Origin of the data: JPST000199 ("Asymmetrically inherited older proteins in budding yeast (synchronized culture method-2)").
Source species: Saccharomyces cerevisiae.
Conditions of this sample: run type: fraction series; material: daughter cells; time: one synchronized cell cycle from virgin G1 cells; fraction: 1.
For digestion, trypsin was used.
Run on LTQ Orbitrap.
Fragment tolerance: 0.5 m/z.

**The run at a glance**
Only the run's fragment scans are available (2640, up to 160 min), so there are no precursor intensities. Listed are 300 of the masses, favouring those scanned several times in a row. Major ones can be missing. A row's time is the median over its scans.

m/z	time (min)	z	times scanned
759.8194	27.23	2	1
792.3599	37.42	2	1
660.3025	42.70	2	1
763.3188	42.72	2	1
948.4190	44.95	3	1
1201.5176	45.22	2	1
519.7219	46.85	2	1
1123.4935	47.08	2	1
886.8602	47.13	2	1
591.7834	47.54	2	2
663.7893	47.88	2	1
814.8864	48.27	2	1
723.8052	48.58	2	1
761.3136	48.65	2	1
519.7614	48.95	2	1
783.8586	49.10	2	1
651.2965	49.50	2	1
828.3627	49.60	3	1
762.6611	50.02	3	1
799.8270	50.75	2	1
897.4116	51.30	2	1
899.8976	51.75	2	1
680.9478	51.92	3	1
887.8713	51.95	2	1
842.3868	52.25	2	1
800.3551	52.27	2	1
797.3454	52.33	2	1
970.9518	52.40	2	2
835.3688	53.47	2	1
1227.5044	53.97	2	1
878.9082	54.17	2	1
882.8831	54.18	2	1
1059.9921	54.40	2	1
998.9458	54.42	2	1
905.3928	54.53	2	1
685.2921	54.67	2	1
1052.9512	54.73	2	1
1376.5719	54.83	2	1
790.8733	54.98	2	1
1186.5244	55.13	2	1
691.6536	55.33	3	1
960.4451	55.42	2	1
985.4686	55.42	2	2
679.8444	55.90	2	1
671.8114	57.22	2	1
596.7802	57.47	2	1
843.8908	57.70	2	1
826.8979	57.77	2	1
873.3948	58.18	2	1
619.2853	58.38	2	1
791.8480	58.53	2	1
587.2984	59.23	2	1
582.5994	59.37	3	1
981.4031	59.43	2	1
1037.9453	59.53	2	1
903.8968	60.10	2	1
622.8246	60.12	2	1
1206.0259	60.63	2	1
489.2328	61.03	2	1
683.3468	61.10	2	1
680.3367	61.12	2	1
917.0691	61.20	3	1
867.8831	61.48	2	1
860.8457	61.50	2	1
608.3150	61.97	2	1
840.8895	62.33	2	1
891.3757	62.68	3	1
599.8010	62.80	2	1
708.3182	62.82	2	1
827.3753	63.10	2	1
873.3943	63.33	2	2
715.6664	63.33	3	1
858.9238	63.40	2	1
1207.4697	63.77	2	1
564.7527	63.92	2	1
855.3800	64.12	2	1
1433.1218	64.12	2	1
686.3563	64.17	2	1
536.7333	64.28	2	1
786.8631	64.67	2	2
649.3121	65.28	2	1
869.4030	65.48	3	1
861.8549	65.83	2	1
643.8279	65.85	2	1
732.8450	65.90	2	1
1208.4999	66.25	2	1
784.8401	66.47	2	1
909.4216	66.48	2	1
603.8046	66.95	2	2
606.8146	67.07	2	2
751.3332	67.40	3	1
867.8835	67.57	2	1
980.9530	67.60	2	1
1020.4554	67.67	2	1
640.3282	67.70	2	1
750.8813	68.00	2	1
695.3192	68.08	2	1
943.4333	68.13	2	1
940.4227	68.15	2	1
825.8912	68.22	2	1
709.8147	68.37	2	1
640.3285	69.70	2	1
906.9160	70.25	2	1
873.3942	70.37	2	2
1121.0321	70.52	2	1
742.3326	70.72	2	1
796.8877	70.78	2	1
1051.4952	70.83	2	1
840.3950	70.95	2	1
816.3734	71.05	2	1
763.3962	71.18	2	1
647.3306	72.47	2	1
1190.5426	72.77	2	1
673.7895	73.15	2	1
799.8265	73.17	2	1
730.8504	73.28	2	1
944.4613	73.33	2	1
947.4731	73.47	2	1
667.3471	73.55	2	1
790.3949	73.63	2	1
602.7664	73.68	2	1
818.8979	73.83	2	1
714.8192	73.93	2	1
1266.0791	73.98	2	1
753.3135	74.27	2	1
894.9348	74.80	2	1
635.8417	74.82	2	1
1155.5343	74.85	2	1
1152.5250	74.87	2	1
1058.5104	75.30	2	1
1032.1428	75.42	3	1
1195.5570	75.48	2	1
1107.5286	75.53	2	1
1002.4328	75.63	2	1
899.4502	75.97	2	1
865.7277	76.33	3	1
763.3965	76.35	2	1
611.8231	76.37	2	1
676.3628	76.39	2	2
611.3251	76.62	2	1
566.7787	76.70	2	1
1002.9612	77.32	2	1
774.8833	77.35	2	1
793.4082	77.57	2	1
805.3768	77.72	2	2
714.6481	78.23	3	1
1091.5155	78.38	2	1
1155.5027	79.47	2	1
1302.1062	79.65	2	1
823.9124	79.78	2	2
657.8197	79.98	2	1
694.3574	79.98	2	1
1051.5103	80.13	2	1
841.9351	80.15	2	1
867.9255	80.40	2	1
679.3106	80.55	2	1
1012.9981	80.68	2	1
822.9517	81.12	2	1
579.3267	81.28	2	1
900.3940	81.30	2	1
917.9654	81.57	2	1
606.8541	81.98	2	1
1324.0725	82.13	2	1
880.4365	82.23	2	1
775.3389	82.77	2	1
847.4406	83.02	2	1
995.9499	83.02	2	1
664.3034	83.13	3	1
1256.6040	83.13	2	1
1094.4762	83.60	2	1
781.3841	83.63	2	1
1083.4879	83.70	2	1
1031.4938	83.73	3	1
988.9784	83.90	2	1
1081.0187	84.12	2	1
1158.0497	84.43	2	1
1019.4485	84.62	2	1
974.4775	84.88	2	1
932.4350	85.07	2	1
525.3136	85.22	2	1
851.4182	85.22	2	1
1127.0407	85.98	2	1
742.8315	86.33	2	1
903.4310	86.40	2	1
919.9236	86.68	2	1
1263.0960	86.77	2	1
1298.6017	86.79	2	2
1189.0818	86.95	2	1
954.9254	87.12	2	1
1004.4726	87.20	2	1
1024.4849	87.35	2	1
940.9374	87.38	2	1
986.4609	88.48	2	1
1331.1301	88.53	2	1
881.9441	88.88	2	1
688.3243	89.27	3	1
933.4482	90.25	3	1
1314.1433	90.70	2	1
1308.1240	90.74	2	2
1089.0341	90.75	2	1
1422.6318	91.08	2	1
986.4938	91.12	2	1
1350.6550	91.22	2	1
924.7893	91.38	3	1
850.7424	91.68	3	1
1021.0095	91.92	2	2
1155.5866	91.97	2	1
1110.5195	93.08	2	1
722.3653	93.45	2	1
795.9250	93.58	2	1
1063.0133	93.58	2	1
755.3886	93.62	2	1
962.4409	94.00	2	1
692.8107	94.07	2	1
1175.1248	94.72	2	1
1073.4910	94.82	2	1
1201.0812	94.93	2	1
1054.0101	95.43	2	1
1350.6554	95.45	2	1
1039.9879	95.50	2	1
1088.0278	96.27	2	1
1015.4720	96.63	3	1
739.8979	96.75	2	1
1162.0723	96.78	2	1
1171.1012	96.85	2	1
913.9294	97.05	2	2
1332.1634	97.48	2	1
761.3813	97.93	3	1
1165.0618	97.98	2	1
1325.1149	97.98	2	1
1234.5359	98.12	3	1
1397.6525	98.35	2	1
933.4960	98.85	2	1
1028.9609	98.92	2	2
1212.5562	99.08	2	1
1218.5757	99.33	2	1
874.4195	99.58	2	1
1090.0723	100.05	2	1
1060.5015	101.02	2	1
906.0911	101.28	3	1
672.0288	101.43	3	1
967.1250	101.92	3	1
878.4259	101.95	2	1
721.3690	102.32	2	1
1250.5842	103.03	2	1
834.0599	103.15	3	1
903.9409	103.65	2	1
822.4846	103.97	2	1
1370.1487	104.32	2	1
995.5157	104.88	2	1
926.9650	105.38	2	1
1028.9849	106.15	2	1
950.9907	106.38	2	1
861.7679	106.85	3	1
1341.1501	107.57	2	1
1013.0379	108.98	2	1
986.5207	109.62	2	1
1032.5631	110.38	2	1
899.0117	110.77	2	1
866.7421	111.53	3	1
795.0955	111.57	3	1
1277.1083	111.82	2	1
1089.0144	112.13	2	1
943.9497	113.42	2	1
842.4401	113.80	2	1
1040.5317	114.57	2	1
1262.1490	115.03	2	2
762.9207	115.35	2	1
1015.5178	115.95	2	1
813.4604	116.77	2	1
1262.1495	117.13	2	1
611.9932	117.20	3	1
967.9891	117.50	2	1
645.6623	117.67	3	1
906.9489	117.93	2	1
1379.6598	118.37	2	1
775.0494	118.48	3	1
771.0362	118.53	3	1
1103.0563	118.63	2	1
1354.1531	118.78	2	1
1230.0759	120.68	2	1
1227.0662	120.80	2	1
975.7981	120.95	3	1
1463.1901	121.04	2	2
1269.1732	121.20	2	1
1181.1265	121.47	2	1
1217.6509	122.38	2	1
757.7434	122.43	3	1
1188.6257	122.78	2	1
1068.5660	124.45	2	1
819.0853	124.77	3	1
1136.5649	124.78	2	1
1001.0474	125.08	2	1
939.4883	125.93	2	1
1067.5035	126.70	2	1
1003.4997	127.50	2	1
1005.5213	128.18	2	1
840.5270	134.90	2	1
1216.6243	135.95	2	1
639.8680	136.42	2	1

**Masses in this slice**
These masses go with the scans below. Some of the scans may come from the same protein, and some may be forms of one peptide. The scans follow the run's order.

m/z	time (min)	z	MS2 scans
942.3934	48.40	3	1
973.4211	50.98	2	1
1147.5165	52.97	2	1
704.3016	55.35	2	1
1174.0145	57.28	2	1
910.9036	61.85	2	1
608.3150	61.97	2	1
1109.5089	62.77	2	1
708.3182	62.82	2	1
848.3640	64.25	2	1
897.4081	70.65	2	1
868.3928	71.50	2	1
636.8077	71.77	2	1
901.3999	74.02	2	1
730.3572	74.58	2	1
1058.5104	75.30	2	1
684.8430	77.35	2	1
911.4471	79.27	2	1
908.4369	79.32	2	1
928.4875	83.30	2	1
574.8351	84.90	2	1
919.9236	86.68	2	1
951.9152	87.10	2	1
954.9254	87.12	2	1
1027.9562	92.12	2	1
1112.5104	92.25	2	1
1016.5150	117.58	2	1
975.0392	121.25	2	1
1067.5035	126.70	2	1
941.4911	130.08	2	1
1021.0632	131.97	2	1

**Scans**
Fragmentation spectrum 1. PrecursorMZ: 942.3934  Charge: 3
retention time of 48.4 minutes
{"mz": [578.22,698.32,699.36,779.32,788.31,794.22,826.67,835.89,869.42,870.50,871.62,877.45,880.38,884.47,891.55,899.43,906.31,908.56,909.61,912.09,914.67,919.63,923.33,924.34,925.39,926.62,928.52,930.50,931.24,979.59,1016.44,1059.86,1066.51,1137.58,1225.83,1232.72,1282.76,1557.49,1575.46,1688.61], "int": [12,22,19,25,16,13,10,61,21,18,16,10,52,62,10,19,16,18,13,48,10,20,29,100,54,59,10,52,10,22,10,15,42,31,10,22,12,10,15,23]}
Best match: SNGVQDDGGDNDNDATIASANSESTENK
Probability correct: 90%
Next best: nothing close
From: Chromatin structure-remodeling complex protein RSC58 (RSC58, Q07979)
Annotated peaks:
578.22 y5
698.32 b7-H2O
779.32 b16-H2O++
788.31 b16++
794.22 y7
826.67 y16++
835.89 b17-H2O++
880.38 b18++
891.55 y8-NH3
908.56 y8
909.61 y8 13C
924.34 b19++
928.52 b10-NH3
979.59 y9
1016.44 b21++
1059.86 b22++
1066.51 y10
1137.58 y11
1232.72 y12-H2O
1575.46 b16
1688.61 b17

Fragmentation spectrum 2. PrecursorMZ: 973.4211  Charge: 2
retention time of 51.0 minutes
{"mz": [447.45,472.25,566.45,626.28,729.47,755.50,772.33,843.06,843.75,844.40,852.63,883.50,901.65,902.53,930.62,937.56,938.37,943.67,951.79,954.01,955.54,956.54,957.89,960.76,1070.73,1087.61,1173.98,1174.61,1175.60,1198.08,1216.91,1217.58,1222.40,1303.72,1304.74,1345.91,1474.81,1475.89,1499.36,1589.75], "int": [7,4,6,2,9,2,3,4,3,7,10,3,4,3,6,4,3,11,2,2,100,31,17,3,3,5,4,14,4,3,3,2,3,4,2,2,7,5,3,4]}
Best match: IENDGNESNEDYLGNEK[Label:13C(6)]
Probability correct: 99%
Next best: nothing close
From: Transcriptional activator ARO80 (ARO80, Q04052)
Annotated peaks:
472.25 b4
566.45 y5
626.28 b6-NH3
729.47 y6
755.50 b7-NH3
772.33 b7
844.40 y7
852.63 y15++
955.54 b9-H2O or y8-H2O
1087.61 y9
1174.61 y10
1175.60 y10 13C
1217.58 b11
1303.72 y11
1304.74 y11 13C
1474.81 y13
1475.89 y13 13C
1589.75 y14

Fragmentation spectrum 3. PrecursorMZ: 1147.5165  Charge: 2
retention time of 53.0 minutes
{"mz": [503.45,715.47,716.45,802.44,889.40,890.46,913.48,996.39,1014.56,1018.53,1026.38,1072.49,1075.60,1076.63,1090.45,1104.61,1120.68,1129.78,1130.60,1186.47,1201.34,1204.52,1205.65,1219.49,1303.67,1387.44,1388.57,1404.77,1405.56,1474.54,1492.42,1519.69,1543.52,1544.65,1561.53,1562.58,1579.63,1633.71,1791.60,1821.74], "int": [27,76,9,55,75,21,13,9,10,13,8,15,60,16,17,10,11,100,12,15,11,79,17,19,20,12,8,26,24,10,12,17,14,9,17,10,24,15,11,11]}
Best match: IEETSTNDTVEGESSPDAAVSR
Probability correct: 99%
Next best: nothing close
From: Vacuolar protein sorting-associated protein 72 (VPS72, Q03388)
Annotated peaks:
503.45 y5
715.47 y7
716.45 y7 13C
802.44 y8
889.40 y9
1018.53 y10
1026.38 y20++
1072.49 b10-H2O
1075.60 y11
1076.63 y11 13C
1090.45 b10
1186.47 y12-H2O
1204.52 y12
1205.65 y12 13C
1219.49 b11
1303.67 y13
1404.77 y14
1474.54 b14-H2O
1519.69 y15
1579.63 b15
1633.71 y16
1791.60 b17
1821.74 y18

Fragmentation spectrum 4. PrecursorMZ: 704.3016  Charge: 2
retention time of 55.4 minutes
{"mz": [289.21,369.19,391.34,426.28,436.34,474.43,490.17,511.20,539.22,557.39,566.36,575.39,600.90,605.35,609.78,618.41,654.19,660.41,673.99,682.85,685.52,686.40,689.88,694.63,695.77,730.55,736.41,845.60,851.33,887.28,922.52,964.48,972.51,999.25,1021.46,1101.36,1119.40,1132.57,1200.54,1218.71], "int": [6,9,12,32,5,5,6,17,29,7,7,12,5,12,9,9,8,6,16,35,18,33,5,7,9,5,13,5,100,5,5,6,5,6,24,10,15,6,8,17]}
Best match: EEQGIDMDVDEK
Probability correct: 99%
Next best: nothing close
From: UPF0642 protein YBL028C (YBL028C, P38202)
Annotated peaks:
369.19 b3-H2O
391.34 y3
426.28 b4-H2O or y7++
490.17 y4
511.20 y9++
539.22 b5-H2O
557.39 b5
566.36 y10-H2O++
575.39 y10++
605.35 y5
654.19 b6-H2O
736.41 y6
851.33 y7
964.48 y8
1021.46 y9

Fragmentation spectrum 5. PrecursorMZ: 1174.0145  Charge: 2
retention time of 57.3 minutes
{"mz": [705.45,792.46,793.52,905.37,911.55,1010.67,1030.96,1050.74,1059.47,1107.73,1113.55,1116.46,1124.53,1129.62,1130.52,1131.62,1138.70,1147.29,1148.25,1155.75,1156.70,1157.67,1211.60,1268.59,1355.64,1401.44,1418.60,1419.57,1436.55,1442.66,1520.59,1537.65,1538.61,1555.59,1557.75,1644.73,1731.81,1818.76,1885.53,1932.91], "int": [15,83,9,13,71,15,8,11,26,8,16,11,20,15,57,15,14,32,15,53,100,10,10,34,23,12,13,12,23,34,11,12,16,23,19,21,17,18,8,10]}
Best match: DNGQNSSSDSSGSNVLSNEDSIK[Label:13C(6)]
Probability correct: 99%
Next best: nothing close
From: Actin cytoskeleton-regulatory complex protein END3 (END3, P39013)
Annotated peaks:
905.37 b9
911.55 y8
1010.67 y9
1030.96 y20++
1059.47 y21++
1116.46 y22++
1124.53 y10
1211.60 y11
1268.59 y12
1355.64 y13
1418.60 b15-H2O
1419.57 b15-H2O 13C
1436.55 b15
1442.66 y14
1557.75 y15
1644.73 y16
1731.81 y17
1818.76 y18
1932.91 y19

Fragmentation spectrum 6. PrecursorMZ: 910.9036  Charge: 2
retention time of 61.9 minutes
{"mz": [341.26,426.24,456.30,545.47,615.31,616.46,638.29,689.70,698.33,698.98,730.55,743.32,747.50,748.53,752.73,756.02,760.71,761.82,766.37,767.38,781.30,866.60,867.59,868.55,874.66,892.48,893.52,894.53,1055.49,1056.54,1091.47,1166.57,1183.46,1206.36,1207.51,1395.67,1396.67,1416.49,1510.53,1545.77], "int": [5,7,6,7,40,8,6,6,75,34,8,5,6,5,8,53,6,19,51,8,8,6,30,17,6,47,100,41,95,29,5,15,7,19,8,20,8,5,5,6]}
Best match: FYDPDQPNNDPIEEK
Probability correct: 99%
Next best: nothing close
From: Phosphatidylinositol 3-kinase VPS34 (VPS34, P22543)
Annotated peaks:
426.24 b3
615.31 y5
616.46 y5 13C
638.29 b5
698.33 y12++
730.55 y6
756.02 y13++
766.37 b6
767.38 b6 13C
1055.49 y9
1056.54 y9 13C
1091.47 b9
1166.57 y10-NH3
1183.46 y10
1206.36 b10
1207.51 b10 13C
1395.67 y12
1396.67 y12 13C
1416.49 b12
1510.53 y13
1545.77 b13

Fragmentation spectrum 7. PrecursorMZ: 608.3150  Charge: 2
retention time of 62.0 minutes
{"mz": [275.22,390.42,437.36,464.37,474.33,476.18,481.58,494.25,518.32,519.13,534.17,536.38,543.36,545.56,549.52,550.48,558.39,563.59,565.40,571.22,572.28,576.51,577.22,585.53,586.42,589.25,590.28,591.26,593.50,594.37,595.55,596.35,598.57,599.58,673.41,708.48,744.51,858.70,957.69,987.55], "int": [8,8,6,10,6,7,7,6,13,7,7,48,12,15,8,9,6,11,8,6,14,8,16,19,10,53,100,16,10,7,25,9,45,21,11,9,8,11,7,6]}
Best match: DLENAQADVLK
Probability correct: 90%
Next best: nothing close
From: Bud site selection protein 6 (BUD6, P41697)
Annotated peaks:
474.33 y4
494.25 y9++
543.36 b5
545.56 y5
673.41 y6
744.51 y7
858.70 y8
987.55 y9

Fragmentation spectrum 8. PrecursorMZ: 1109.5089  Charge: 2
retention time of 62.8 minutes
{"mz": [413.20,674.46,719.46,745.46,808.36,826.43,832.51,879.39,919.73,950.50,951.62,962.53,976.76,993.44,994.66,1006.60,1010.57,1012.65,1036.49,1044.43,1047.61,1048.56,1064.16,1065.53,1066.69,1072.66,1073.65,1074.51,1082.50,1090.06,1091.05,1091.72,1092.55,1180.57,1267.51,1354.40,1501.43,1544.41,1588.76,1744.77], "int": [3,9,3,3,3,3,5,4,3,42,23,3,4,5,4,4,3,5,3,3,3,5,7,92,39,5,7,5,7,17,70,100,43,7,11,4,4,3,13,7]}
Best match: DDTGAAVSSFSSSSSSASIQQAK
Probability correct: 90%
Next best: nothing close
From: Serine/threonine-protein kinase AKL1 (AKL1, P38080)
Annotated peaks:
674.46 y6
745.46 y7
832.51 y8
1006.60 y10
1180.57 y12
1267.51 y13
1588.76 y16
1744.77 b19

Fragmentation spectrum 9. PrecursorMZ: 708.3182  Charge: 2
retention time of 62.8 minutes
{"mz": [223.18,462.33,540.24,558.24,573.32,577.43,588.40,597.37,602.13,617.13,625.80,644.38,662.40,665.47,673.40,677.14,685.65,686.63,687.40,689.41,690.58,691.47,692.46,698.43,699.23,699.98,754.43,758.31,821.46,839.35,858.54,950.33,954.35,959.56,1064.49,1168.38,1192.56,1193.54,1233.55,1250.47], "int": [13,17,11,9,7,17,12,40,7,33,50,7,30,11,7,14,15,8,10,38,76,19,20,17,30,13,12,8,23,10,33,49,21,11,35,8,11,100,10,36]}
Best match: K[Label:13C(6)]LDVDDEENEGF
Probability correct: 99%
Next best: nothing close
From: Multiple RNA-binding domain-containing protein 1 (MRD1, Q06106)
Annotated peaks:
223.18 y2
462.33 b4
577.43 b5
597.37 b10++
625.80 b11++
692.46 b6
699.23 parent-H2O++
821.46 b7
839.35 y7
950.33 b8
954.35 y8
1064.49 b9
1168.38 y10
1193.54 b10
1233.55 b11-NH3
1250.47 b11

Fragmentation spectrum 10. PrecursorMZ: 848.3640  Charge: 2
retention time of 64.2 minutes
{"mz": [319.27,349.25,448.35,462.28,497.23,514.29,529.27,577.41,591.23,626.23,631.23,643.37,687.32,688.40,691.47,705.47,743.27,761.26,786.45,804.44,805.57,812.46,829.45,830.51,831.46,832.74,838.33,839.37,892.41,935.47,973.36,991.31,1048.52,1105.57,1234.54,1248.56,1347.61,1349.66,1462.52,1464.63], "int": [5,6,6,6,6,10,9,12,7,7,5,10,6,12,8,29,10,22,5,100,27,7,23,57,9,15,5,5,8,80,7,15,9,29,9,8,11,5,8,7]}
Best match: C[Carbamidomethyl]ADDEGIMVQEVDSK
Probability correct: 99%
Next best: nothing close
From: Ribosome biogenesis protein TSR1 (TSR1, Q07381)
Annotated peaks:
319.27 a3
349.25 y3
448.35 y4
462.28 b4
577.41 y5
591.23 b5
631.23 b6-NH3
687.32 y6-H2O
688.40 y6-NH3
705.47 y6
743.27 b7-H2O
761.26 b7
786.45 y7-H2O
804.44 y7
805.57 y7 13C
892.41 b8
935.47 y8
973.36 b9-H2O
991.31 b9
1048.52 y9
1105.57 y10
1234.54 y11
1248.56 b11
1347.61 b12
1349.66 y12
1462.52 b13
1464.63 y13

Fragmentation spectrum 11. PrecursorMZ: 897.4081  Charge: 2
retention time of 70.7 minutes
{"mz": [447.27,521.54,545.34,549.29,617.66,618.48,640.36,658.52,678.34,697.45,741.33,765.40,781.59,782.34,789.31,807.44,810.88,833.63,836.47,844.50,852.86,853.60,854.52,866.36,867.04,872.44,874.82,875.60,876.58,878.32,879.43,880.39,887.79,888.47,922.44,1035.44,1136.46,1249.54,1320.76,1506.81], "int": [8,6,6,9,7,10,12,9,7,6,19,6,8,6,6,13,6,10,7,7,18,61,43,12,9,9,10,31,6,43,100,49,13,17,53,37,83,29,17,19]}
Best match: WTGEALTIDEETGEDK
Probability correct: 99%
Next best: nothing close
From: Succinate dehydrogenase [ubiquinone] flavoprotein subunit 2, mitochondrial (YJL045W, P47052)
Annotated peaks:
545.34 b5
549.29 y5
640.36 b6-H2O
658.52 b6
678.34 y6
741.33 b7-H2O
789.31 y7-H2O
807.44 y7
844.50 a8
872.44 b8
888.47 parent-H2O++
922.44 y8
1035.44 y9
1136.46 y10
1249.54 y11
1320.76 y12
1506.81 y14

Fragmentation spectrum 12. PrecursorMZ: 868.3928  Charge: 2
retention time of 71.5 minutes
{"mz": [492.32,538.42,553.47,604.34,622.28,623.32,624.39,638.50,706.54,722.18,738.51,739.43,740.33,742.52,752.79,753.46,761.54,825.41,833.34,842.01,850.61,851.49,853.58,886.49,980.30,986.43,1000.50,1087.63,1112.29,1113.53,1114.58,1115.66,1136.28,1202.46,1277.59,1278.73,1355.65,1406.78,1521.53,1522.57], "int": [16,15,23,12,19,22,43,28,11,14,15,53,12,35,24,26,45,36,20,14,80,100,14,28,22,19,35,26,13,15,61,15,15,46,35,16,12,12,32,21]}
Best match: TIDEYNNFDAGDLDK[Label:13C(6)]
Probability correct: 99%
Next best: nothing close
From: Ribosomal RNA-processing protein 9 (RRP9, Q06506)
Annotated peaks:
553.47 y5
604.34 b5-H2O
622.28 b5
624.39 y6
739.43 y7
740.33 y7 13C
761.54 y13++
833.34 b7-NH3
850.61 b7
886.49 y8
1000.50 y9
1114.58 y10
1115.66 y10 13C
1277.59 y11
1278.73 y11 13C
1355.65 b12
1406.78 y12
1521.53 y13
1522.57 y13 13C

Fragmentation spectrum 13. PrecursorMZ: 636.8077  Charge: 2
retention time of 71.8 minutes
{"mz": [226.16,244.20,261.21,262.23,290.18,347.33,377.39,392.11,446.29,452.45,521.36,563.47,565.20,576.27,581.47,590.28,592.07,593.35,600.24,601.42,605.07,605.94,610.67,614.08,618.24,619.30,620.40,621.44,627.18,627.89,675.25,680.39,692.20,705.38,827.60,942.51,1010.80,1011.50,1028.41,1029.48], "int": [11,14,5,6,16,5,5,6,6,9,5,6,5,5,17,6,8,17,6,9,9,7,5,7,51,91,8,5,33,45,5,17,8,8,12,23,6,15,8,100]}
Best match: NESDFVEALDK[Label:13C(6)]
Probability correct: 99%
Next best: nothing close
From: Vacuolar transporter chaperone 3 complex subunit 3 (VTC3, Q02725)
Annotated peaks:
226.16 b2-H2O
244.20 b2
446.29 b4
452.45 y4
563.47 y5-H2O
576.27 b5-NH3
581.47 y5
593.35 b5
627.89 parent-H2O++
675.25 b6-NH3
680.39 y6
692.20 b6
827.60 y7
942.51 y8
1011.50 y9-H2O
1029.48 y9

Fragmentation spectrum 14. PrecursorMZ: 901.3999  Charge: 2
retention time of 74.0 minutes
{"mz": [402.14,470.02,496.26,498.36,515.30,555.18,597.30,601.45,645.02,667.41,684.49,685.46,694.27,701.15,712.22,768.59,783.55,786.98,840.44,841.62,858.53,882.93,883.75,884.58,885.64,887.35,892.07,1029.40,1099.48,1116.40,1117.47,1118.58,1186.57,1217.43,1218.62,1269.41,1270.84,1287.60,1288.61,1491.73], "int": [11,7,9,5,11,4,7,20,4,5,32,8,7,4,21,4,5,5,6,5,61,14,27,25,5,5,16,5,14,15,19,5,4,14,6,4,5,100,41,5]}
Best match: NDGDIPTNSAFDFSSSK
Probability correct: 90%
Next best: nothing close
From: Activator of stress genes 1 (ASG1, P40467)
Annotated peaks:
402.14 b4
498.36 b5-NH3
515.30 b5
555.18 y5
701.15 y13++
786.98 y15++
892.07 parent-H2O++
1287.60 y12
1288.61 y12 13C

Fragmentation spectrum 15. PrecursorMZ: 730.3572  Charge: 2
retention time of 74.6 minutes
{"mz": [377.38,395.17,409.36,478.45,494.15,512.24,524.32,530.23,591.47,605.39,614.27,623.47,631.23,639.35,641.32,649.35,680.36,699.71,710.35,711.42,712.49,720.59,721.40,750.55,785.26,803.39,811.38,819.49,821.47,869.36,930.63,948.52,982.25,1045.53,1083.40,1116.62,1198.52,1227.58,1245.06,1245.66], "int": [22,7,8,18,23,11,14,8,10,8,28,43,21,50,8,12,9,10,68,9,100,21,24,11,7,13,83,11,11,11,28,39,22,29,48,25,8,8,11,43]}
Best match: TIEADLTADDFSR[Label:13C(6)]
Probability correct: 98%
Next best: nothing close
From: eIF-2-alpha kinase activator GCN1 (GCN1, P33892)
Annotated peaks:
409.36 y7++
512.24 b5-H2O or y4-H2O
623.47 y11++
721.40 parent-H2O++
930.63 y8
1045.53 y9 or b10
1116.62 y10
1227.58 y11-H2O
1245.66 y11

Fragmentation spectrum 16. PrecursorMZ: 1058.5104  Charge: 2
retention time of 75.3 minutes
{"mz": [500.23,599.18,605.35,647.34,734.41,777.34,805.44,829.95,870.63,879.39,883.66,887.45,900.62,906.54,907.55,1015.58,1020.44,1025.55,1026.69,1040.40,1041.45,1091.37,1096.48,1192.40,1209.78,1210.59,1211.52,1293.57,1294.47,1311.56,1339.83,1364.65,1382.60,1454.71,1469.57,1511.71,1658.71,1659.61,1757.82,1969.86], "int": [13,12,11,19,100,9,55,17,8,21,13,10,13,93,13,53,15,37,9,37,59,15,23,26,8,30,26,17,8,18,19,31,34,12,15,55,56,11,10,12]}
Best match: GSDVVFGDQDALTASTENGVK[Label:13C(6)]
Probability correct: 90%
Next best: nothing close
From: Nucleolar GTP-binding protein 1 (NOG1, Q02892)
Annotated peaks:
605.35 b6
777.34 b8
829.95 y16++
870.63 y17-H2O++
879.39 y17++
887.45 b9-H2O
1020.44 b10
1025.55 y10
1026.69 y10 13C
1091.37 b11
1096.48 y11
1339.83 y13
1454.71 y14
1511.71 y15
1658.71 y16
1659.61 y16 13C
1757.82 y17

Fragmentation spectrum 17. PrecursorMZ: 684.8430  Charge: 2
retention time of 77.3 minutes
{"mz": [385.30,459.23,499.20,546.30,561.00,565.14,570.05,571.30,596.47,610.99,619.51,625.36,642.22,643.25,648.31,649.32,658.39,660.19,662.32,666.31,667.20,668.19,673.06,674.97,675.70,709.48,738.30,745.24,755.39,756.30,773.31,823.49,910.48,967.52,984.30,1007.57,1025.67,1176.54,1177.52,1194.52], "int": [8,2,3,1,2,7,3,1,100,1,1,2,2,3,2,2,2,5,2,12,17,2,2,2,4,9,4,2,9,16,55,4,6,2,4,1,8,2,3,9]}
Best match: DDIDSNIPNPLR
Probability correct: 99%
Next best: nothing close
From: Vacuolar transporter chaperone 3 complex subunit 3 (VTC3, Q02725)
Annotated peaks:
385.30 y3
499.20 y4
570.05 y10++
596.47 y5
642.22 b6-H2O
643.25 b6-NH3
660.19 b6
675.70 parent-H2O++
709.48 y6
755.39 b7-H2O
756.30 b7-NH3
773.31 b7
823.49 y7
910.48 y8
984.30 b9
1025.67 y9
1177.52 b11-NH3
1194.52 b11

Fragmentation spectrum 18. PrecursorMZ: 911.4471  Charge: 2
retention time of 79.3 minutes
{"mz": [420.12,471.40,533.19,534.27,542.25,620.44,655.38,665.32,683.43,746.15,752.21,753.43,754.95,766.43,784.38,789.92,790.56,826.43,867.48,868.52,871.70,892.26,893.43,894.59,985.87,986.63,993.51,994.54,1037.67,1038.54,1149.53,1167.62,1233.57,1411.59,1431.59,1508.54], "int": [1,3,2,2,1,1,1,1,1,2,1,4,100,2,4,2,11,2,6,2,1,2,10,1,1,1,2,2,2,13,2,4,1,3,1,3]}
Best match: EIAPPFEPDSLTQDEK[Label:13C(6)]
Probability correct: 90%
Next best: nothing close
From: Pre-tRNA-processing protein PTA1 (PTA1, Q01329)
Annotated peaks:
471.40 y8++
746.15 y13-H2O++
754.95 y13++
784.38 b7
790.56 y14++
826.43 y7
1038.54 y9
1167.62 y10
1411.59 y12
1508.54 y13

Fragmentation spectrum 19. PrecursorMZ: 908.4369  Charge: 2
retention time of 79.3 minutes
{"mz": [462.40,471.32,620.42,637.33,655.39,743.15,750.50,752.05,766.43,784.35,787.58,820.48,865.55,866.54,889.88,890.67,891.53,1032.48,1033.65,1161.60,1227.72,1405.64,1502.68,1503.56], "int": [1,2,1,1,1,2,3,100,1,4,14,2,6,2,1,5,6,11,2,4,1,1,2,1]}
Compared with scan 18, the neutral mass is about 6.02 Da lighter. Recurring here: that scan's b7. Shifted by that mass, divided by the ion's charge: scan 18's y7 to 820.48, y9 to 1032.48, y10 to 1161.60, y13 to 1502.68, y13++ to 752.05.
Best match: EIAPPFEPDSLTQDEK
Probability correct: 90%
Next best: nothing close
From: Pre-tRNA-processing protein PTA1 (PTA1, Q01329)
Annotated peaks:
637.33 b6-H2O
655.39 b6
752.05 y13++
766.43 b7-H2O
784.35 b7
787.58 y14++
820.48 y7
1032.48 y9
1033.65 y9 13C
1161.60 y10
1502.68 y13
1503.56 y13 13C

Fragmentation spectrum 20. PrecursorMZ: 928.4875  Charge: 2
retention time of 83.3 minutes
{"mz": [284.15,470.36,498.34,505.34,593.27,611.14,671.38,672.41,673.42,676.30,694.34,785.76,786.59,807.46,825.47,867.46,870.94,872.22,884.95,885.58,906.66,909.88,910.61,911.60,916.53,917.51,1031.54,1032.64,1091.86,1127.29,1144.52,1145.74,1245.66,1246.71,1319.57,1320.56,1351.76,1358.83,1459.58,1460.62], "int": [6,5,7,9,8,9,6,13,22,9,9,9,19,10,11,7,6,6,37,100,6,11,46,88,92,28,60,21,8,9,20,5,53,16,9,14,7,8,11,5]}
Best match: LPADTITLDPNSIGSVDK
Probability correct: 90%
Next best: nothing close
From: U3 small nucleolar RNA-associated protein 7 (UTP7, P40055)
Annotated peaks:
470.36 a5
498.34 b5
505.34 y5
593.27 b6-H2O
611.14 b6
694.34 b7-H2O
807.46 b8-H2O
825.47 b8
872.22 y17++
916.53 y9
917.51 y9 13C
1031.54 y10
1032.64 y10 13C
1144.52 y11
1245.66 y12
1246.71 y12 13C
1351.76 b13
1358.83 y13
1459.58 y14
1460.62 y14 13C

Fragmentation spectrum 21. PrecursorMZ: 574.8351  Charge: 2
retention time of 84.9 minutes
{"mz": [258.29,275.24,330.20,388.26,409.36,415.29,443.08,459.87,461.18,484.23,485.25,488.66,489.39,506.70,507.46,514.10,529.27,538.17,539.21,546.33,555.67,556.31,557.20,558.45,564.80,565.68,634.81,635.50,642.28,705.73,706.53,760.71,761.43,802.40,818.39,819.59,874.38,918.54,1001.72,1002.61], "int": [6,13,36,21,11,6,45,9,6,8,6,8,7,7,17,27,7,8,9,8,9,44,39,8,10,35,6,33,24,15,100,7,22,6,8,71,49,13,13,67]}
Best match: DDVIAQLIQK[Label:13C(6)]
Probability correct: 99%
Next best: nothing close
From: Nucleolar protein 9 (NOP9, P47077)
Annotated peaks:
330.20 b3
415.29 a4
443.08 b4
459.87 y8++
489.39 y4-H2O
507.46 y4
514.10 b5
565.68 parent-H2O++
635.50 y5
642.28 b6
706.53 y6
819.59 y7
918.54 y8

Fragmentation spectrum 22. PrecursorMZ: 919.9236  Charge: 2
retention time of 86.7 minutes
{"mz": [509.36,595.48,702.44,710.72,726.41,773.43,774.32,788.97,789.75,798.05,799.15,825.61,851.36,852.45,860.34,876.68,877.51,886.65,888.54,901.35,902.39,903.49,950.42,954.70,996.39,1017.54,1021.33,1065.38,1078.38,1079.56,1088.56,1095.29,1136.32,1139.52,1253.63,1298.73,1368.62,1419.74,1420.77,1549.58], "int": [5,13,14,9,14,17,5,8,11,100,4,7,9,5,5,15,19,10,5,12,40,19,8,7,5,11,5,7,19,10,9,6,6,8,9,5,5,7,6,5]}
Best match: EDPEDNGQEVMSLIEK[Label:13C(6)]
Probability correct: 99%
Next best: nothing close
From: Class E vacuolar protein-sorting machinery protein HSE1 (HSE1, P38753)
Annotated peaks:
595.48 y5
726.41 y6
788.97 y14-H2O++
798.05 y14++
825.61 y7
954.70 y8
996.39 b9-H2O
1095.29 b10-H2O
1139.52 y10
1253.63 y11
1368.62 y12

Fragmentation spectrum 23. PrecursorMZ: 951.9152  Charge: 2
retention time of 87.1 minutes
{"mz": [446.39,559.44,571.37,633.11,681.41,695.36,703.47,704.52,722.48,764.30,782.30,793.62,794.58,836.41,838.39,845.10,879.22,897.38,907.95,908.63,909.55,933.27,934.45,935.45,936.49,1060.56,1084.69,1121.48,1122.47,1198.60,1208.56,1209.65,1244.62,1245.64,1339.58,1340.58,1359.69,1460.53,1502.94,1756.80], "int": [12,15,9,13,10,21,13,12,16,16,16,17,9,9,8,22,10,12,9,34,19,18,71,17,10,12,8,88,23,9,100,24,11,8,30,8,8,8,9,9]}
Best match: VDWYMSPDDLNQYEK
Probability correct: 99%
Next best: nothing close
From: Actin cytoskeleton-regulatory complex protein END3 (END3, P39013)
Annotated peaks:
446.39 y7-H2O++
681.41 y5
695.36 b5
764.30 b6-H2O
782.30 b6
845.10 y13++
1121.48 y9
1122.47 y9 13C
1208.56 y10
1209.65 y10 13C
1339.58 y11
1340.58 y11 13C
1756.80 b14

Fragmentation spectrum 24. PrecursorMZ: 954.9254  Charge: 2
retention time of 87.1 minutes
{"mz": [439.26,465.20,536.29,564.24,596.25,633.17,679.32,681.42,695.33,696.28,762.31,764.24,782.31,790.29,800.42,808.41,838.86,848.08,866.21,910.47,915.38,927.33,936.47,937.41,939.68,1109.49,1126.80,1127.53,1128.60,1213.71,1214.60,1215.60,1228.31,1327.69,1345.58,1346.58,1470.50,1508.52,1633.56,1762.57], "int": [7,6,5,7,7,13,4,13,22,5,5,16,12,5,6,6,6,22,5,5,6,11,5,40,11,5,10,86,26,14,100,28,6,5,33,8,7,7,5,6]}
Against scan 23, this peptide measures about 6.02 Da heavier. The peaks in common include scan 23's b5 and b6. Shifted by that mass, divided by the ion's charge: that scan's y9 to 1127.53, y10 to 1214.60, y11 to 1345.58, y13++ to 848.08.
Best match: VDWYMSPDDLNQYEK[Label:13C(6)]
Probability correct: 99%
Next best: nothing close
From: Actin cytoskeleton-regulatory complex protein END3 (END3, P39013)
Annotated peaks:
536.29 a4
564.24 b4
695.33 b5
696.28 b5 13C
764.24 b6-H2O
782.31 b6
800.42 y6
838.86 y13-H2O++
848.08 y13++
915.38 y7
1127.53 y9
1128.60 y9 13C
1214.60 y10
1215.60 y10 13C
1327.69 y11-H2O
1345.58 y11
1346.58 y11 13C
1508.52 y12

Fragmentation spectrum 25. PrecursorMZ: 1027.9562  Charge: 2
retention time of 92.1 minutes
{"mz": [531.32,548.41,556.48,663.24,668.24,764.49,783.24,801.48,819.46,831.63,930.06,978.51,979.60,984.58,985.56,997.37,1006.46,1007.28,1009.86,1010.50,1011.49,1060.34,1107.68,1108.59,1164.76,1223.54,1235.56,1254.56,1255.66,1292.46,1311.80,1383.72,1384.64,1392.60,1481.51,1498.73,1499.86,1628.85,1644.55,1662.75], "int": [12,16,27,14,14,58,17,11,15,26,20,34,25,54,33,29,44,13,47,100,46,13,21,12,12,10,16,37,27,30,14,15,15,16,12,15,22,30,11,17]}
Best match: ENALEDEFEDVTDTAGTAK
Probability correct: 90%
Next best: nothing close
From: Transcription initiation factor IIE subunit alpha (TFA1, P36100)
Annotated peaks:
531.32 y6-NH3
548.41 y6
764.49 y8
801.48 b7
978.51 y10
979.60 y10 13C
1107.68 y11
1108.59 y11 13C
1254.56 y12
1255.66 y12 13C
1383.72 y13
1384.64 y13 13C
1392.60 b12
1498.73 y14
1662.75 b15-NH3

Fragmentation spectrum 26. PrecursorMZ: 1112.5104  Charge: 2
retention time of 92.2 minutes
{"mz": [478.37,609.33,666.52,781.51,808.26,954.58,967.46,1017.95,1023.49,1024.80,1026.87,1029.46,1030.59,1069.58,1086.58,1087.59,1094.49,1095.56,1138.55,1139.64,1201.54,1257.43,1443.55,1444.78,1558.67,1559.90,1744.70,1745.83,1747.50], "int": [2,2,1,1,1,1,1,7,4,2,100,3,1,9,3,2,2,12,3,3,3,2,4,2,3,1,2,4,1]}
Best match: GDPPIGEDWLDSQSNESPFK[Label:13C(6)]
Probability correct: 90%
Next best: nothing close
From: Methylenetetrahydrofolate reductase 1 (MET12, P46151)
Annotated peaks:
967.46 b9
1026.87 y18++
1029.46 y9
1030.59 y9 13C
1257.43 y11
1443.55 y12
1558.67 y13
1744.70 y15

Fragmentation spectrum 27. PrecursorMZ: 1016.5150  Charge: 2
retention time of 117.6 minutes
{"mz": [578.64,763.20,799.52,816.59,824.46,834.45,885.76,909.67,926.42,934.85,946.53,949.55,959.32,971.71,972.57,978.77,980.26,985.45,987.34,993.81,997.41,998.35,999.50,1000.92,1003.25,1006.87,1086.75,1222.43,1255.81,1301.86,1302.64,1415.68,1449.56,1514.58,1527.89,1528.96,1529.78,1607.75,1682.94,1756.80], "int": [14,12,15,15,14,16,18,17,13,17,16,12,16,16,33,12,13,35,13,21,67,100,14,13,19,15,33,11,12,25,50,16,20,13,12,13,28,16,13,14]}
Best match: YPEINITDFIQDLDTTK[Label:13C(6)]
Probability correct: 80%
Next best: nothing close
From: DNA ligase 1 (CDC9, P04819), if the peptide is right
Annotated peaks:
934.85 y16++
946.53 b8
1086.75 y9
1302.64 y11
1415.68 y12
1449.56 b12
1529.78 y13

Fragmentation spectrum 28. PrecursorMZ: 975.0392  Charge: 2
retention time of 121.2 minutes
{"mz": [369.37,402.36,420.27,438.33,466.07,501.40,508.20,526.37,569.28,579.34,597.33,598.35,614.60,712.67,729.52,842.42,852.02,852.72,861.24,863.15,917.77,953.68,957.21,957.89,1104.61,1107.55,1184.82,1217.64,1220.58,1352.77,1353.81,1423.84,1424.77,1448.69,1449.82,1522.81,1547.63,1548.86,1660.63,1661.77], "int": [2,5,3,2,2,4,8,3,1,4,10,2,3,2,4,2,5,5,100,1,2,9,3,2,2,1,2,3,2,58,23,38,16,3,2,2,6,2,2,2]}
Best match: DIPTVAPANDLLDIVLNR
Probability correct: 99%
Next best: nothing close
From: Nucleolar GTP-binding protein 1 (NOG1, Q02892)
Annotated peaks:
402.36 y3
501.40 y4
508.20 b5-H2O
526.37 b5
579.34 b6-H2O
597.33 b6
598.35 b6 13C
614.60 y5
712.67 y13++
729.52 y6
852.02 y16-H2O++
861.24 y16++
917.77 y17++
1107.55 b11
1352.77 y12
1353.81 y12 13C
1423.84 y13
1424.77 y13 13C
1448.69 b14
1449.82 b14 13C

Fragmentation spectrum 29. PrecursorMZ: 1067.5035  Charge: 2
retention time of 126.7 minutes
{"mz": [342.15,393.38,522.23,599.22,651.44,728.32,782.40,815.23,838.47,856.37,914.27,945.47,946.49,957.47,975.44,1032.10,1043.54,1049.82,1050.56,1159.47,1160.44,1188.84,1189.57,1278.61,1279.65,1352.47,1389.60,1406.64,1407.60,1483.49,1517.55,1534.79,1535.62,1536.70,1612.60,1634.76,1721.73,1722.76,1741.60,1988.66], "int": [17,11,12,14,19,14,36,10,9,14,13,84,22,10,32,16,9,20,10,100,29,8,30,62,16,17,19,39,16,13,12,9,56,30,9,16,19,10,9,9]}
Best match: APDESVEQLVDYMEEFVK[Label:13C(6)]
Probability correct: 90%
Next best: nothing close
From: Glycogen [starch] synthase isoform 2 (GSY2, P27472)
Annotated peaks:
599.22 b6
728.32 b7
856.37 b8
1032.10 y17++
1050.56 b10-H2O
1278.61 y10
1279.65 y10 13C
1389.60 y11-NH3
1406.64 y11
1407.60 y11 13C
1535.62 y12
1536.70 y12 13C
1634.76 y13
1721.73 y14
1722.76 y14 13C

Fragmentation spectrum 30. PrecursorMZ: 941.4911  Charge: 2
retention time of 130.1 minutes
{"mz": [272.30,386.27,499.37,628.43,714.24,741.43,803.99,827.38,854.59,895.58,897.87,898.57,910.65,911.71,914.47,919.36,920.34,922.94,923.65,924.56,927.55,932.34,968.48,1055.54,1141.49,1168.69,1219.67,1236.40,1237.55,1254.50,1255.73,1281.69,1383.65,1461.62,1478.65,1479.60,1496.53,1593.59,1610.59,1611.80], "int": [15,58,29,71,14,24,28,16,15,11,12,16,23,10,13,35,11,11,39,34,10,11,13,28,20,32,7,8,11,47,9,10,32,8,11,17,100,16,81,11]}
Best match: DC[Carbamidomethyl]PLDIISNLLELNPR
Probability correct: 99%
Next best: nothing close
From: Protein transport protein SEC39 (SEC39, Q12745)
Annotated peaks:
272.30 y2
386.27 y3
499.37 y4
628.43 y5
714.24 b6
741.43 y6
803.99 y14++
827.38 b7
854.59 y7
914.47 b8
932.34 parent-H2O++
968.48 y8
1055.54 y9
1141.49 b10
1168.69 y10
1236.40 b11-H2O
1237.55 b11-NH3
1254.50 b11
1281.69 y11
1383.65 b12
1478.65 b13-H2O
1479.60 b13-NH3
1496.53 b13
1610.59 b14

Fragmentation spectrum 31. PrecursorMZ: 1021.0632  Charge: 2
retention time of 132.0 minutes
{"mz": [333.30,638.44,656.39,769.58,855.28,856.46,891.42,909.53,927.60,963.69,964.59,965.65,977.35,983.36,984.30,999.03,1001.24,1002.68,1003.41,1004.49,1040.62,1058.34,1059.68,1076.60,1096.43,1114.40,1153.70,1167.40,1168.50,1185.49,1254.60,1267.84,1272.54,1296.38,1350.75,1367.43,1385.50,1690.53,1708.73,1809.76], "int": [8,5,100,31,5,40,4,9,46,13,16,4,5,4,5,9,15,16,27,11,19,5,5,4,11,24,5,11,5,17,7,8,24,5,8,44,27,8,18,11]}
Best match: DTLEDSLNLIASLPLLTGR
Probability correct: 99%
Next best: nothing close
From: Citrate synthase 3, mitochondrial (CIT3, P43635)
Annotated peaks:
333.30 y3
638.44 y6-H2O
656.39 y6
769.58 y7
856.46 y8
909.53 y9-H2O
927.60 y9
963.69 y18++
983.36 b9-H2O
984.30 b9-NH3
1001.24 b9
1040.62 y10
1096.43 b10-H2O
1114.40 b10
1153.70 y11
1167.40 b11-H2O
1185.49 b11
1254.60 b12-H2O
1267.84 y12
1272.54 b12
1367.43 b13-H2O
1385.50 b13
1708.73 b16
1809.76 b17

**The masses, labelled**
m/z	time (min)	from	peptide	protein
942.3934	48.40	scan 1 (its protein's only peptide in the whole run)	SNGVQDDGGDNDNDATIASANSESTENK	RSC58 (rests on one peptide)
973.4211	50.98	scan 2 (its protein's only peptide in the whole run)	IENDGNESNEDYLGNEK[Label:13C(6)]	ARO80 (rests on one peptide)
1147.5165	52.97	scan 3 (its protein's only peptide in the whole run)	IEETSTNDTVEGESSPDAAVSR	VPS72 (rests on one peptide)
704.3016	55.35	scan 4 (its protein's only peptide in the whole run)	EEQGIDMDVDEK	YBL028C (rests on one peptide)
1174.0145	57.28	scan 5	DNGQNSSSDSSGSNVLSNEDSIK[Label:13C(6)]	END3
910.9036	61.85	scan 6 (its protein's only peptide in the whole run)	FYDPDQPNNDPIEEK	VPS34 (rests on one peptide)
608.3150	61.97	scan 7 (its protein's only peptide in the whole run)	DLENAQADVLK	BUD6 (rests on one peptide)
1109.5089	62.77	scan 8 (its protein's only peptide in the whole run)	DDTGAAVSSFSSSSSSASIQQAK	AKL1 (rests on one peptide)
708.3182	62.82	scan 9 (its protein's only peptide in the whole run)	K[Label:13C(6)]LDVDDEENEGF	MRD1 (rests on one peptide)
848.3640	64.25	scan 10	C[Carbamidomethyl]ADDEGIMVQEVDSK	TSR1
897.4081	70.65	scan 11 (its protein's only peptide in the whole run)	WTGEALTIDEETGEDK	YJL045W (rests on one peptide)
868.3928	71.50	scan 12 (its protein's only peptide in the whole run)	TIDEYNNFDAGDLDK[Label:13C(6)]	RRP9 (rests on one peptide)
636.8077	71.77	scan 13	NESDFVEALDK[Label:13C(6)]	VTC3
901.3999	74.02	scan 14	NDGDIPTNSAFDFSSSK	ASG1
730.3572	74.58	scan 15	TIEADLTADDFSR[Label:13C(6)]	GCN1
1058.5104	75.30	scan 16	GSDVVFGDQDALTASTENGVK[Label:13C(6)]	NOG1
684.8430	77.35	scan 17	DDIDSNIPNPLR	VTC3
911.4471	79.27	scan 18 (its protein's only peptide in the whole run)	EIAPPFEPDSLTQDEK[Label:13C(6)]	PTA1 (rests on one peptide)
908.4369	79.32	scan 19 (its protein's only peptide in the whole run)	EIAPPFEPDSLTQDEK	PTA1 (rests on one peptide)
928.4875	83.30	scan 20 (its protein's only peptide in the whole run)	LPADTITLDPNSIGSVDK	UTP7 (rests on one peptide)
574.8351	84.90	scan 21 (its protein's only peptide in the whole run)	DDVIAQLIQK[Label:13C(6)]	NOP9 (rests on one peptide)
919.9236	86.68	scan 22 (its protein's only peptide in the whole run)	EDPEDNGQEVMSLIEK[Label:13C(6)]	HSE1 (rests on one peptide)
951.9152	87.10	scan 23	VDWYMSPDDLNQYEK	END3
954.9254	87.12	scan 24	VDWYMSPDDLNQYEK[Label:13C(6)]	END3
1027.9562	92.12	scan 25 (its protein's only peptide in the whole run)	ENALEDEFEDVTDTAGTAK	TFA1 (rests on one peptide)
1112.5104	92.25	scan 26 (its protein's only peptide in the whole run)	GDPPIGEDWLDSQSNESPFK[Label:13C(6)]	MET12 (rests on one peptide)
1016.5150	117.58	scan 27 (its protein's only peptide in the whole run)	YPEINITDFIQDLDTTK[Label:13C(6)] (uncertain)	CDC9, if the peptide is right (rests on one peptide)
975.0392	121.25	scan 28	DIPTVAPANDLLDIVLNR	NOG1
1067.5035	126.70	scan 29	APDESVEQLVDYMEEFVK[Label:13C(6)]	GSY2
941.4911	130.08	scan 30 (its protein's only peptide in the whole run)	DC[Carbamidomethyl]PLDIISNLLELNPR	SEC39 (rests on one peptide)
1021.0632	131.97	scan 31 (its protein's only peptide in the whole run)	DTLEDSLNLIASLPLLTGR	CIT3 (rests on one peptide)

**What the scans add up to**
- Scans 5, 23 and 24: 2 peptides of Actin cytoskeleton-regulatory complex protein END3 (END3, P39013). These scans cover residues 122-136 and 249-271 of its 349 residues.
- Scans 13 and 17: 2 peptides of Vacuolar transporter chaperone 3 complex subunit 3 (VTC3, Q02725). These scans cover residues 48-58 and 466-477 of its 835 residues.
- Scans 16 and 28: 2 peptides of Nucleolar GTP-binding protein 1 (NOG1, Q02892). These scans cover residues 7-24 and 562-582 of its 647 residues.